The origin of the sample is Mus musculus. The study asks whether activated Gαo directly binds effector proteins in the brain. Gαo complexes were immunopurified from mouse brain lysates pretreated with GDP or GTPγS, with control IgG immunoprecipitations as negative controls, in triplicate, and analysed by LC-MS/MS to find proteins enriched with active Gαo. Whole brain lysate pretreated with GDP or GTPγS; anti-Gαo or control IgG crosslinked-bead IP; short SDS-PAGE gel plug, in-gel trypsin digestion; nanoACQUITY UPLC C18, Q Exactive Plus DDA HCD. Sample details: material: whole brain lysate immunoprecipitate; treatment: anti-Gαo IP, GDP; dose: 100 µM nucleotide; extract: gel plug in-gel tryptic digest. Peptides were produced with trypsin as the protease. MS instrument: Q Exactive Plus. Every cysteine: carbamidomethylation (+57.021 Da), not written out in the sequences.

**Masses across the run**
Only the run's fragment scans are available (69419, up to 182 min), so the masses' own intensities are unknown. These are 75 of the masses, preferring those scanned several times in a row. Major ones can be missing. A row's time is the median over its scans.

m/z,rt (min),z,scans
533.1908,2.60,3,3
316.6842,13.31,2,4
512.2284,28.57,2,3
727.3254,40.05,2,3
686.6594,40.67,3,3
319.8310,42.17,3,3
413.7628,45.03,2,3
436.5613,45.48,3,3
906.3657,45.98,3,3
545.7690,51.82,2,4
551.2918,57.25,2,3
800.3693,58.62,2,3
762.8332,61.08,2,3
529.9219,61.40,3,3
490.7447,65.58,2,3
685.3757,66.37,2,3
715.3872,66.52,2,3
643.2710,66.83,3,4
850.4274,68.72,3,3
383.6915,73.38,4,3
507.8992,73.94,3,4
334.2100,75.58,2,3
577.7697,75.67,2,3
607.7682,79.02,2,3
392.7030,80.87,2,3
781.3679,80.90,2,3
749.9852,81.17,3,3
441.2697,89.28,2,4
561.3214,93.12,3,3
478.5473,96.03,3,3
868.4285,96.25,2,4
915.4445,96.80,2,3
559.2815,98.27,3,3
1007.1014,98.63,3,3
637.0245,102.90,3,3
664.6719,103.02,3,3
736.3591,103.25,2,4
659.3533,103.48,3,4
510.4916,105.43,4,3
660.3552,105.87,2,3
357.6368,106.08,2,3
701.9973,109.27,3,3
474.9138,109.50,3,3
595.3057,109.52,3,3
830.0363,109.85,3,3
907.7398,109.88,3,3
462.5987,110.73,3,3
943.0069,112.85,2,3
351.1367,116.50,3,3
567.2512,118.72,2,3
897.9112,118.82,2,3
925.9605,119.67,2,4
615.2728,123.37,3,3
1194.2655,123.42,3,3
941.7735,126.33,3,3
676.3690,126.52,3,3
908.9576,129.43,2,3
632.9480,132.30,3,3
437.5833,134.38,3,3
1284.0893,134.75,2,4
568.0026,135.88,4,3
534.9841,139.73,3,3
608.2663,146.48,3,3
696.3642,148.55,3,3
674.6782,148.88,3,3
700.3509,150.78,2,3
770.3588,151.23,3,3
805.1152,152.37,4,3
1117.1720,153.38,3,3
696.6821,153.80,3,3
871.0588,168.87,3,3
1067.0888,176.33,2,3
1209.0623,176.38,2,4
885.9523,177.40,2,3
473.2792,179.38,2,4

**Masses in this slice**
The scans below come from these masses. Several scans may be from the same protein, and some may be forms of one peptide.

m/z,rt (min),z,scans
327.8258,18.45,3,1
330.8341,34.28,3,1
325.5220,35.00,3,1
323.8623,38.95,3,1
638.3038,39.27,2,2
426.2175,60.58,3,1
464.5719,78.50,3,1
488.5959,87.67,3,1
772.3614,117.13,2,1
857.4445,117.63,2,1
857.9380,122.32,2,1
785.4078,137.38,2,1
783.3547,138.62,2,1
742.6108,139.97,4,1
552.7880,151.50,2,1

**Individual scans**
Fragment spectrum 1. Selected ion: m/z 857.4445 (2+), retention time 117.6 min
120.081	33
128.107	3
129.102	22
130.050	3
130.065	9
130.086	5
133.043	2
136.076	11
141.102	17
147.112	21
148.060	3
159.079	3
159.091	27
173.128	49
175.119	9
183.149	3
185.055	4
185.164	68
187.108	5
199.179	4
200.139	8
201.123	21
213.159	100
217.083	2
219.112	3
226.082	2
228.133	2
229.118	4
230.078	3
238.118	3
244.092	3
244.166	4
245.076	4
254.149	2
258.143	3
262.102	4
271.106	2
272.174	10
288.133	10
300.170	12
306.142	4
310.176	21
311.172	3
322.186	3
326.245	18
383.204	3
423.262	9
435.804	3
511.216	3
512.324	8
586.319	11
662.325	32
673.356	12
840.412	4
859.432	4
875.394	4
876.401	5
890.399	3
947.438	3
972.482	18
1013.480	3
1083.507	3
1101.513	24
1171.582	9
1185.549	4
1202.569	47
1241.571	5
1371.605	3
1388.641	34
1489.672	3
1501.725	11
Interpretation: VIIWTENGQSYIYK
Est. probability: 99%
Protein: WD repeat-containing protein 7 (Wdr7, Q920I9)
Peak labels: y1-H2O (129.102) | y1-NH3 (130.086) | immonium Y (136.076) | y1 (147.112) | immonium W (159.091) | a2 (185.164) | b2 (213.159) | EN-H2O internal (226.082) | EN internal (244.092) | IW-CO internal (272.174) | WT internal (288.133) | IW internal (300.170) | y2 (310.176) | b3 (326.245) | y3 (423.262) | b4 (512.324) | y4 (586.319) | y5 (673.356) | y7-H2O (840.412) | y8 (972.482) | y9-H2O (1083.507) | y9 (1101.513) | y10-NH3 (1185.549) | y10 (1202.569) | y11-NH3 (1371.605) | y11 (1388.641) | y12 (1501.725)

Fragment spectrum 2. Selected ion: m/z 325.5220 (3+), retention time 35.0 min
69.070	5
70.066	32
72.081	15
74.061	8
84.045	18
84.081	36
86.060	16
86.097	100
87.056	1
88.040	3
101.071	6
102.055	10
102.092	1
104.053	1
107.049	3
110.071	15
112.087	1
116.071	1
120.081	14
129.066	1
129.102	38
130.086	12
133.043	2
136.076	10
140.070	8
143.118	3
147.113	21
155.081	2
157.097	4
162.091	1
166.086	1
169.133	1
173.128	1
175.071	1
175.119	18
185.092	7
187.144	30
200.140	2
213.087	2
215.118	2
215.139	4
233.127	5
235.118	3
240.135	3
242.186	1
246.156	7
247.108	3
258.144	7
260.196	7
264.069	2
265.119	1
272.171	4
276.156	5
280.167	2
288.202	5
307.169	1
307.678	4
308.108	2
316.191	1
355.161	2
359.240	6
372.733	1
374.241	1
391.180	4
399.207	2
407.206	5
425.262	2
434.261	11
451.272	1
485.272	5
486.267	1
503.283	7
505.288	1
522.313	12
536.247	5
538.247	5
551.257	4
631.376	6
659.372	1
Interpretation: ETIKENIK
Est. probability: 99%
Protein: WD repeat-containing protein 7 (Wdr7, Q920I9)
Peak labels: y1²⁺ (74.061) | immonium E-H2O (84.045) | immonium K-NH3 (84.081) | immonium L/I (86.097) | immonium N (87.056) | a1 (102.055) | y1-H2O (129.102) | y1-NH3 (130.086) | y1 (147.113) | b2-H2O (213.087) | y2-H2O (242.186) | y2 (260.196) | y5-NH3²⁺ (307.678) | y5²⁺ (316.191) | y6²⁺ (372.733) | y3 (374.241) | y4-H2O (485.272) | y4 (503.283) | y5 (631.376)

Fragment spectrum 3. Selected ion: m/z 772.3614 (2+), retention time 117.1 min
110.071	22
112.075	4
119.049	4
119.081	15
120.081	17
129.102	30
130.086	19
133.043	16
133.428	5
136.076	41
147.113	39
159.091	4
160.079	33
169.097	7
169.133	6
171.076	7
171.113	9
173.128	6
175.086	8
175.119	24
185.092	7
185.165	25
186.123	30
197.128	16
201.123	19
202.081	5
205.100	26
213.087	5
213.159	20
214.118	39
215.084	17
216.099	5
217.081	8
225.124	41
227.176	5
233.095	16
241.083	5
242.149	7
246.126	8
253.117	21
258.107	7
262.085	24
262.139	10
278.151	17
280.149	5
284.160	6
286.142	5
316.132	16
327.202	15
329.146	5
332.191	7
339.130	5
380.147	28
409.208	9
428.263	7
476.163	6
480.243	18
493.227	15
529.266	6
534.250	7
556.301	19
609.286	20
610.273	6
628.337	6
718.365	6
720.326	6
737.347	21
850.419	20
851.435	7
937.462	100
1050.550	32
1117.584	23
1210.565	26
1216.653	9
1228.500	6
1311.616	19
Interpretation: MTTCISLQEAFDK
Est. probability: 99%
Protein: WD repeat-containing protein 7 (Wdr7, Q920I9)
Peak labels: immonium F (120.081) | y1-H2O (129.102) | y1-NH3 (130.086) | immonium C(cam) (133.043) | y1 (147.113) | a2 (205.100) | b2-H2O (215.084) | b2 (233.095) | y2 (262.139) | b3-H2O (316.132) | QEA internal (329.146) | y3 (409.208) | b4-H2O (476.163) | y4 (480.243) | y5 (609.286) | y6-NH3 (720.326) | y6 (737.347) | y7 (850.419) | y8 (937.462) | y9 (1050.550) | y10 (1210.565) | y11 (1311.616)

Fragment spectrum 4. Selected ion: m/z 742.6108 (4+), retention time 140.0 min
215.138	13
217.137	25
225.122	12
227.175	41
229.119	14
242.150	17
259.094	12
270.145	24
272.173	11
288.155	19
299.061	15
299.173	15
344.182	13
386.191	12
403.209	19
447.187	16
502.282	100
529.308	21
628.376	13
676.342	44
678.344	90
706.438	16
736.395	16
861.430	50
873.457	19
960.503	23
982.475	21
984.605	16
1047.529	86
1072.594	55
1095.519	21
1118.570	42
Interpretation: no confident match

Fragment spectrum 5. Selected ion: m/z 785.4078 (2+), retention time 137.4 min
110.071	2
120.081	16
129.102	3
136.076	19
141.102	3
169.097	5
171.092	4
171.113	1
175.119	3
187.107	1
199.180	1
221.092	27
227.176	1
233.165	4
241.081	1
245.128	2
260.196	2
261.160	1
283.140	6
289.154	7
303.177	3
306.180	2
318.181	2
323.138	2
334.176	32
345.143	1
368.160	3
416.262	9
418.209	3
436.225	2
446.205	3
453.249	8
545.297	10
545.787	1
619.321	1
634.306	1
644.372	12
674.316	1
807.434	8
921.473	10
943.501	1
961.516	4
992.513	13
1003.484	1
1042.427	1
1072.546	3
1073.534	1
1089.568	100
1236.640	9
Interpretation: YGLFPANYVELRQ
Est. probability: 99%
Protein: Src substrate cortactin (Cttn, Q60598)
Peak labels: immonium F (120.081) | immonium Y (136.076) | PA-CO internal (141.102) | PA internal (169.097) | GL internal (171.113) | b2 (221.092) | LF-CO internal (233.165) | FP internal (245.128) | LF internal (261.160) | PAN internal (283.140) | y2 (303.177) | a3 (306.180) | GLF internal (318.181) | b3 (334.176) | y3 (416.262) | PANY internal (446.205) | y5 (644.372) | PANYVE internal (674.316) | y6 (807.434) | y7 (921.473) | y8 (992.513) | y9-NH3 (1072.546) | y9 (1089.568) | y10 (1236.640)

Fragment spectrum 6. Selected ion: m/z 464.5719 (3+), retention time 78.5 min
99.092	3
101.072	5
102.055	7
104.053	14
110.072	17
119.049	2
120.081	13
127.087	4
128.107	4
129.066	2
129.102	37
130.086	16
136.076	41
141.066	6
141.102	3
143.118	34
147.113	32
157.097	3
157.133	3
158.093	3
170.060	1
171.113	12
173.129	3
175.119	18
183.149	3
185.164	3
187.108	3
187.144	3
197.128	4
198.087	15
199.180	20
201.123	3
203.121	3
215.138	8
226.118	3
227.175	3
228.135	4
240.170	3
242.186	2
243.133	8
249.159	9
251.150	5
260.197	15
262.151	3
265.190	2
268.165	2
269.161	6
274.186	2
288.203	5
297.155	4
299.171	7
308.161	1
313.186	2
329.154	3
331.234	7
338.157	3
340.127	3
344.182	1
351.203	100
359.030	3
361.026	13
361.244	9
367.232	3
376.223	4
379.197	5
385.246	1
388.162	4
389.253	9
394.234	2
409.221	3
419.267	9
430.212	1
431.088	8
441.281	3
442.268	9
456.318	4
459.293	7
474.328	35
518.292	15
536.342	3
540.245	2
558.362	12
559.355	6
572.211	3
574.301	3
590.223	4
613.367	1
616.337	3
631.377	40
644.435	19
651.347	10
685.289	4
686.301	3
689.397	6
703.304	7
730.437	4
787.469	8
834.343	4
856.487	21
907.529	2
Interpretation: YSHN(+0.98)SLMVQAIK
Est. probability: 98%
Protein: WD repeat-containing protein 7 (Wdr7, Q920I9)
Peak labels: immonium Q (101.072) | immonium M (104.053) | immonium H (110.072) | y1-H2O (129.102) | y1-NH3 (130.086) | immonium Y (136.076) | y1 (147.113) | y2-H2O (242.186) | y2 (260.197) | VQA internal (299.171) | QAI internal (313.186) | y3 (331.234) | SHN(+0.98) internal (340.127) | b3 (388.162) | MVQA internal (430.212) | y4-H2O (441.281) | y4-NH3 (442.268) | y4 (459.293) | y5 (558.362) | b5-H2O (572.211) | b5 (590.223) | b6-H2O (685.289) | y6 (689.397) | b6 (703.304) | b7 (834.343)

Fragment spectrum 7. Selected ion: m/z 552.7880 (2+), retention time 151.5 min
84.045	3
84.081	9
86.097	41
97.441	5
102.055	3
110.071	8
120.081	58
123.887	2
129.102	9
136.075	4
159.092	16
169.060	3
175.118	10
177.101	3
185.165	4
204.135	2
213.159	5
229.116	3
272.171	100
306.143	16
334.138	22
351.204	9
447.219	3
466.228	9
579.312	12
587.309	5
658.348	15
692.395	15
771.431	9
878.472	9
Interpretation: (+42.01)-SGFLASLDPR
Est. probability: 99%
Protein: Solute carrier family 7 member 14 (Slc7a14, Q8BXR1)
Peak labels: immonium L/I (86.097) | a1 (102.055) | immonium F (120.081) | b2-H2O (169.060) | y1 (175.118) | LD internal (229.116) | y2 (272.171) | a3 (306.143) | b3 (334.138) | b4 (447.219) | y5 (587.309) | y6 (658.348) | y7 (771.431)

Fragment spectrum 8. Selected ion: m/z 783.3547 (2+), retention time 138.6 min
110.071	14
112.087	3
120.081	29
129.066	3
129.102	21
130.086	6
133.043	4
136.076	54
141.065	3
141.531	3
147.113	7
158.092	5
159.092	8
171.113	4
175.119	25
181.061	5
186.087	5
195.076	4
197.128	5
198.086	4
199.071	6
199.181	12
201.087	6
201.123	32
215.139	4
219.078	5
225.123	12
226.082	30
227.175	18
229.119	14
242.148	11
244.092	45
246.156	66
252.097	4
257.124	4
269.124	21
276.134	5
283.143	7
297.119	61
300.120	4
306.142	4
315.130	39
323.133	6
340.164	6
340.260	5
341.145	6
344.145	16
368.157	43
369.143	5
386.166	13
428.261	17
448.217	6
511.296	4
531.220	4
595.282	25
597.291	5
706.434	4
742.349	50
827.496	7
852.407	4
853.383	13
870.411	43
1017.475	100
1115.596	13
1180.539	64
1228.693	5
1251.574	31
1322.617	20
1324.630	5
Interpretation: ENAAYFQFFSDAR
Est. probability: 99%
Protein: Microtubule-actin cross-linking factor 1, isoforms 1/2/3/4 (Macf1, Q9QXZ0)
Peak labels: immonium R-NH3 (112.087) | immonium F (120.081) | immonium Y (136.076) | y1-NH3 (158.092) | y1 (175.119) | NA internal (186.087) | b2-H2O (226.082) | b2 (244.092) | y2 (246.156) | NAA internal (257.124) | FQ internal (276.134) | b3-H2O (297.119) | AAY internal (306.142) | b3 (315.130) | b4-H2O (368.157) | b4-NH3 (369.143) | b4 (386.166) | y4 (448.217) | b5-H2O (531.220) | y5 (595.282) | y6 (742.349) | y7-H2O (852.407) | y7-NH3 (853.383) | y7 (870.411) | y8 (1017.475) | y9 (1180.539) | y10 (1251.574) | y11 (1322.617)

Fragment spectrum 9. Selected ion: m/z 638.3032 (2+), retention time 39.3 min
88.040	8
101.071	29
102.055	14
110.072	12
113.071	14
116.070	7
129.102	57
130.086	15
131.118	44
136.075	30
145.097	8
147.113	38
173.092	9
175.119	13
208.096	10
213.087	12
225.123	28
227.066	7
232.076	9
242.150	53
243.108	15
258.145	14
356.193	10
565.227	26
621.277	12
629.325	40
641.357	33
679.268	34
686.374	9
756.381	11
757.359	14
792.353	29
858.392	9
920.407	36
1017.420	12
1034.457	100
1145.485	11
Interpretation: IQNGALNCEEK
Est. probability: 99%
Protein: Microtubule-actin cross-linking factor 1, isoforms 1/2/3/4 (Macf1, Q9QXZ0)
Peak labels: immonium Q (101.071) | immonium E (102.055) | y1-H2O (129.102) | y1-NH3 (130.086) | y1 (147.113) | b2-NH3 (225.123) | b2 (242.150) | QN internal (243.108) | y2-H2O (258.145) | b3 (356.193) | y4 (565.227) | y5 (679.268) | y6 (792.353) | y8 (920.407) | y9-NH3 (1017.420) | y9 (1034.457) | y10-NH3 (1145.485)

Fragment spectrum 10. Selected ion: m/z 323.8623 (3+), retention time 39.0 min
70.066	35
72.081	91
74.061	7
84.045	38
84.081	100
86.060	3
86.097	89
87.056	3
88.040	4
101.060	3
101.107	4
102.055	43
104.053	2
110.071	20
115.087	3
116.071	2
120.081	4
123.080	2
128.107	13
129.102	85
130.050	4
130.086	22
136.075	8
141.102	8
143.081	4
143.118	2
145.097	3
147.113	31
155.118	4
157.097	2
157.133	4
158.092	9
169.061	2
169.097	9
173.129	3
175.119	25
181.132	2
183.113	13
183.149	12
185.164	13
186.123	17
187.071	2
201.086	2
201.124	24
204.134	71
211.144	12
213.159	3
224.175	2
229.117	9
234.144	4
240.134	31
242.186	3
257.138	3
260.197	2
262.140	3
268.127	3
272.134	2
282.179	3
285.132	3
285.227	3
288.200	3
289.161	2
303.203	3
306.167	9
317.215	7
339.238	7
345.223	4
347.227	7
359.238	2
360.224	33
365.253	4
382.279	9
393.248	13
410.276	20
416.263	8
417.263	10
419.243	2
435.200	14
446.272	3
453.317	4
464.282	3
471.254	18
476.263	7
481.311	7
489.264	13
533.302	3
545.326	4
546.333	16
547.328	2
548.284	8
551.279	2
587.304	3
Interpretation: KLPAAEGVGK
Est. probability: 99%
Protein: WD repeat-containing protein 7 (Wdr7, Q920I9)
Peak labels: immonium P (70.066) | immonium V (72.081) | y1²⁺ (74.061) | immonium E-H2O (84.045) | immonium K-NH3 (84.081) | immonium L/I (86.097) | a1 (101.107) | immonium E (102.055) | y1-H2O (129.102) | y1-NH3 (130.086) | y1 (147.113) | y2-H2O (186.123) | y2 (204.134) | b2-H2O (224.175) | PAA internal (240.134) | b2 (242.186) | LPA internal (282.179) | y3 (303.203) | b3 (339.238) | y4 (360.224) | a4 (382.279) | b4-NH3 (393.248) | b4 (410.276) | a5 (453.317) | b5-NH3 (464.282) | y5-H2O (471.254) | b5 (481.311) | y5 (489.264)

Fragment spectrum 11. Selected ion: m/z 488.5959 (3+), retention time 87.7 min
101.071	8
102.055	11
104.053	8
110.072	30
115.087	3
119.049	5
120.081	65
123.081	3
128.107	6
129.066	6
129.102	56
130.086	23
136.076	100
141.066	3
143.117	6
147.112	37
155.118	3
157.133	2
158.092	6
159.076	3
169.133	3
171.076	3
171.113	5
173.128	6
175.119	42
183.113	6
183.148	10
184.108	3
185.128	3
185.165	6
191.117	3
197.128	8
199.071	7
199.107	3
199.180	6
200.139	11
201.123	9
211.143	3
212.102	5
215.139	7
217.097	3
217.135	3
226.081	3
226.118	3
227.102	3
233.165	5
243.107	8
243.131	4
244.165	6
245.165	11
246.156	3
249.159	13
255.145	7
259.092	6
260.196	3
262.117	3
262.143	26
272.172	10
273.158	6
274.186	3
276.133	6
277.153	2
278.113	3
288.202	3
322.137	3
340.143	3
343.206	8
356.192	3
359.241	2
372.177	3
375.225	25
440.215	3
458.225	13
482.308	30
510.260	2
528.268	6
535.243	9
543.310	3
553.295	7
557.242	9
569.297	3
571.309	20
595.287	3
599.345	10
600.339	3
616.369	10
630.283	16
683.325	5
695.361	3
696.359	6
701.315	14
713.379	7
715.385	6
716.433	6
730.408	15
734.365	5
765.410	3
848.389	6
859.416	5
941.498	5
Interpretation: AKEEIYNQLLDK
Est. probability: 99%
Protein: Microtubule-actin cross-linking factor 1, isoforms 1/2/3/4 (Macf1, Q9QXZ0)
Peak labels: immonium Q (101.071) | immonium E (102.055) | y1-H2O (129.102) | y1-NH3 (130.086) | immonium Y (136.076) | y1 (147.112) | b2-NH3 (183.113) | b2 (200.139) | y2 (262.143) | b5-H2O²⁺ (277.153) | NQL internal (356.192) | EEI internal (372.177) | y3 (375.225) | b4-H2O (440.215) | b4 (458.225) | EEIY internal (535.243) | a5 (543.310) | b5-H2O (553.295) | b5 (571.309) | y5-NH3 (599.345) | y5 (616.369) | y6-NH3 (713.379) | y6 (730.408) | b6 (734.365)

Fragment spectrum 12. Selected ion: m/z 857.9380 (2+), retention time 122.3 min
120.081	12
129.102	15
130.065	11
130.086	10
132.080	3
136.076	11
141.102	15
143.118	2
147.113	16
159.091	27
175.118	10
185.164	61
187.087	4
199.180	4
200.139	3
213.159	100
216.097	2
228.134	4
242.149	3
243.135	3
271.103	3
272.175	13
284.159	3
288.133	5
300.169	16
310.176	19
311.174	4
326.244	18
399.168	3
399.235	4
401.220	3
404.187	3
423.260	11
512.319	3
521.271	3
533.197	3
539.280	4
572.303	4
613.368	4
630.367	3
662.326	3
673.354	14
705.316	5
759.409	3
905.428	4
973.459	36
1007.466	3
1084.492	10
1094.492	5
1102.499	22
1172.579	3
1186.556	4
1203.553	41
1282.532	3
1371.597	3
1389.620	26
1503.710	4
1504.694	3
Compared with scan 1, the neutral mass is about 0.99 Da heavier. Shared peaks include that scan's b2, b3, b4, y1, y2, y3 and y5. Moved by the same mass: scan 1's y8 to 973.459, y9 to 1102.499, y10 to 1203.553, y11 to 1389.620.
Interpretation: VIIWTEN(+0.98)GQSYIYK
Est. probability: 85%
Also possible: VIIWTENGQ(+0.98)SYIYK (prob. 15%)
The fragments leave the site open.
Protein: WD repeat-containing protein 7 (Wdr7, Q920I9)
Peak labels (best match): y1-H2O (129.102) | y1-NH3 (130.086) | immonium Y (136.076) | y1 (147.113) | immonium W (159.091) | a2 (185.164) | b2 (213.159) | QS internal (216.097) | IW-CO internal (272.175) | WT internal (288.133) | IW internal (300.169) | y2 (310.176) | b3 (326.244) | IWT internal (401.220) | y3 (423.260) | b4 (512.319) | b5 (613.368) | y5 (673.354) | y8 (973.459) | y9-H2O (1084.492) | y9 (1102.499) | y10 (1203.553) | y11 (1389.620)

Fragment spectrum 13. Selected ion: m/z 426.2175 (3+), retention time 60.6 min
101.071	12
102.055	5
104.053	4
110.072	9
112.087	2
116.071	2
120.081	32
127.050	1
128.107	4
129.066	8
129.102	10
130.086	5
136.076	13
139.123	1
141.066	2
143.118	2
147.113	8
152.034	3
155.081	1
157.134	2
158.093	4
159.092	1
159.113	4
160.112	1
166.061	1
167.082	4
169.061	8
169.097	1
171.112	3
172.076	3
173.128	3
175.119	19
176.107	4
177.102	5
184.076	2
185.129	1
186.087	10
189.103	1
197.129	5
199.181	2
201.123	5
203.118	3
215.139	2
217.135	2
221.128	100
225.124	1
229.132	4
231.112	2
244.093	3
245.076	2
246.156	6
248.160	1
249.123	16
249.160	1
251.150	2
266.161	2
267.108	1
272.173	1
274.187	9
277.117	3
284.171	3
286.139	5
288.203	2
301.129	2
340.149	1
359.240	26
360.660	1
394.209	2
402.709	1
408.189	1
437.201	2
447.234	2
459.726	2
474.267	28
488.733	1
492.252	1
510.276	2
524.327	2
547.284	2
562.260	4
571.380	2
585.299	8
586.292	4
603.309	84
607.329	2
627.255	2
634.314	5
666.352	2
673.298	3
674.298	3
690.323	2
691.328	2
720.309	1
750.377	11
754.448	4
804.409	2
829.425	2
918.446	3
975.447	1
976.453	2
Interpretation: none found

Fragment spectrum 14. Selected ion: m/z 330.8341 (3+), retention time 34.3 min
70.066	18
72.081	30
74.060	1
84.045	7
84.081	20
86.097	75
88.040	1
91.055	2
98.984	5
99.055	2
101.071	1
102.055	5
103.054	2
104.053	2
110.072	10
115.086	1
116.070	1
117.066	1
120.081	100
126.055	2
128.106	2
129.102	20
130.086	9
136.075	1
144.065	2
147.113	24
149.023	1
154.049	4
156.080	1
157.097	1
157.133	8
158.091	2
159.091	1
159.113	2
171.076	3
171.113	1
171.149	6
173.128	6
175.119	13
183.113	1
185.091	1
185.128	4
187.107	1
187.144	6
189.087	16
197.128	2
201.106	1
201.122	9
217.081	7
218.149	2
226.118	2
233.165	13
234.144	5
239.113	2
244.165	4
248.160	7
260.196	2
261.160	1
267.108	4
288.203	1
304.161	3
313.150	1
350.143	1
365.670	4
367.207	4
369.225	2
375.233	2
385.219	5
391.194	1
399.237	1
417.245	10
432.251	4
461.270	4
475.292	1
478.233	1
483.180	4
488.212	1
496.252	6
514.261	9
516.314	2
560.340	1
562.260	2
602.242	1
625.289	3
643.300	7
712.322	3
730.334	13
Interpretation: FLSEEHTK
Est. probability: 99%
Protein: Solute carrier family 7 member 14 (Slc7a14, Q8BXR1)
Peak labels: y1²⁺ (74.060) | immonium E-H2O (84.045) | immonium K-NH3 (84.081) | immonium L/I (86.097) | immonium E (102.055) | immonium H (110.072) | y2-NH3²⁺ (116.070) | immonium F (120.081) | y1-H2O (129.102) | y1-NH3 (130.086) | y1 (147.113) | LS-CO internal (173.128) | LS-H2O internal (183.113) | SE-CO internal (189.087) | LS internal (201.122) | SE internal (217.081) | a2 (233.165) | HT internal (239.113) | y2 (248.160) | b2 (261.160) | EH internal (267.108) | y5-H2O²⁺ (313.150) | y6²⁺ (365.670) | y3-H2O (367.207) | y3 (385.219) | SEEH internal (483.180) | y4-H2O (496.252) | y4 (514.261) | y5-H2O (625.289) | y5 (643.300) | y6-H2O (712.322) | y6 (730.334)

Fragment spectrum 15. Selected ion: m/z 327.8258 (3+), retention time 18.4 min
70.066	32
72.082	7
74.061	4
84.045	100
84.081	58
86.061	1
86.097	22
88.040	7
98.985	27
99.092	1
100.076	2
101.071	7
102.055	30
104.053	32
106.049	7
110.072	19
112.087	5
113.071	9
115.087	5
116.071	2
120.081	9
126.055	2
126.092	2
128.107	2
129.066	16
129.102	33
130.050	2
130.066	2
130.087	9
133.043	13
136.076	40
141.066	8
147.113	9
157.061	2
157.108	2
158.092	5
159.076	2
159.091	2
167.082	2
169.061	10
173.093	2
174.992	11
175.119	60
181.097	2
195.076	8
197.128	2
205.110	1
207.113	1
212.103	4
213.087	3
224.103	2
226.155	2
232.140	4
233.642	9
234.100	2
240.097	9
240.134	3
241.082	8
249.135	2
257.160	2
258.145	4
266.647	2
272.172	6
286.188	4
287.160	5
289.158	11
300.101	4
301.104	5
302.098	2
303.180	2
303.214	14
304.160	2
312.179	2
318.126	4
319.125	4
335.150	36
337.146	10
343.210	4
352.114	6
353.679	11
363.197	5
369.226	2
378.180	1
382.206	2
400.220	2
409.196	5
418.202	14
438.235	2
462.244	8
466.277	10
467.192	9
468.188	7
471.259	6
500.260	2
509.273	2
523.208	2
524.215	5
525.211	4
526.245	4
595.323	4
Interpretation: EQEEYKR
Est. probability: 60%
Peak labels: immonium E-H2O (84.045) | immonium K-NH3 (84.081) | immonium Q (101.071) | a1 (102.055) | immonium R-NH3 (112.087) | immonium Y (136.076) | y1-H2O (157.108) | y1-NH3 (158.092) | y1 (175.119) | y3²⁺ (233.642) | b2-H2O (240.097) | b2-NH3 (241.082) | y2-NH3 (286.188) | y4-H2O²⁺ (289.158) | y2 (303.214) | y5-H2O²⁺ (353.679) | y6-NH3²⁺ (418.202) | y3 (466.277) | y4 (595.323)

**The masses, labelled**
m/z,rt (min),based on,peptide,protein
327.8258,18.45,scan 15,EQEEYKR (uncertain),-
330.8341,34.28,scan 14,FLSEEHTK,Slc7a14
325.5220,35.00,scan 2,ETIKENIK,Wdr7
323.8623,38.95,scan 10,KLPAAEGVGK,Wdr7
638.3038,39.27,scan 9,IQNGALNCEEK,Macf1
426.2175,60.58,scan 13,unlabelled,-
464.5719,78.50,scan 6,YSHN(+0.98)SLMVQAIK,Wdr7
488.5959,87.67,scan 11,AKEEIYNQLLDK,Macf1
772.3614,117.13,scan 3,MTTCISLQEAFDK,Wdr7
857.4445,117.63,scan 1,VIIWTENGQSYIYK,Wdr7
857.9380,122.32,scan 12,VIIWTEN(+0.98)GQSYIYK (site uncertain),Wdr7
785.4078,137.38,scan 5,YGLFPANYVELRQ,Cttn
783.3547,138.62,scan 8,ENAAYFQFFSDAR,Macf1
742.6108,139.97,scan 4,unlabelled,-
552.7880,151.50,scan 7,(+42.01)-SGFLASLDPR,Slc7a14

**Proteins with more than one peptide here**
- Scans 1, 2, 3, 6, 10 and 12: 5 peptides of WD repeat-containing protein 7 (Wdr7, Q920I9). These scans cover residues 271-284, 373-385, 669-680, 748-755 and 868-877 of its 1489 residues.
- Scans 7 and 14: 2 peptides of Solute carrier family 7 member 14 (Slc7a14, Q8BXR1). These scans cover residues 2-11 and 443-450 of its 771 residues.
- Scans 8, 9 and 11: 3 peptides of Microtubule-actin cross-linking factor 1, isoforms 1/2/3/4 (Macf1, Q9QXZ0). These scans cover residues 436-446, 784-796 and 6340-6351 of its 7354 residues.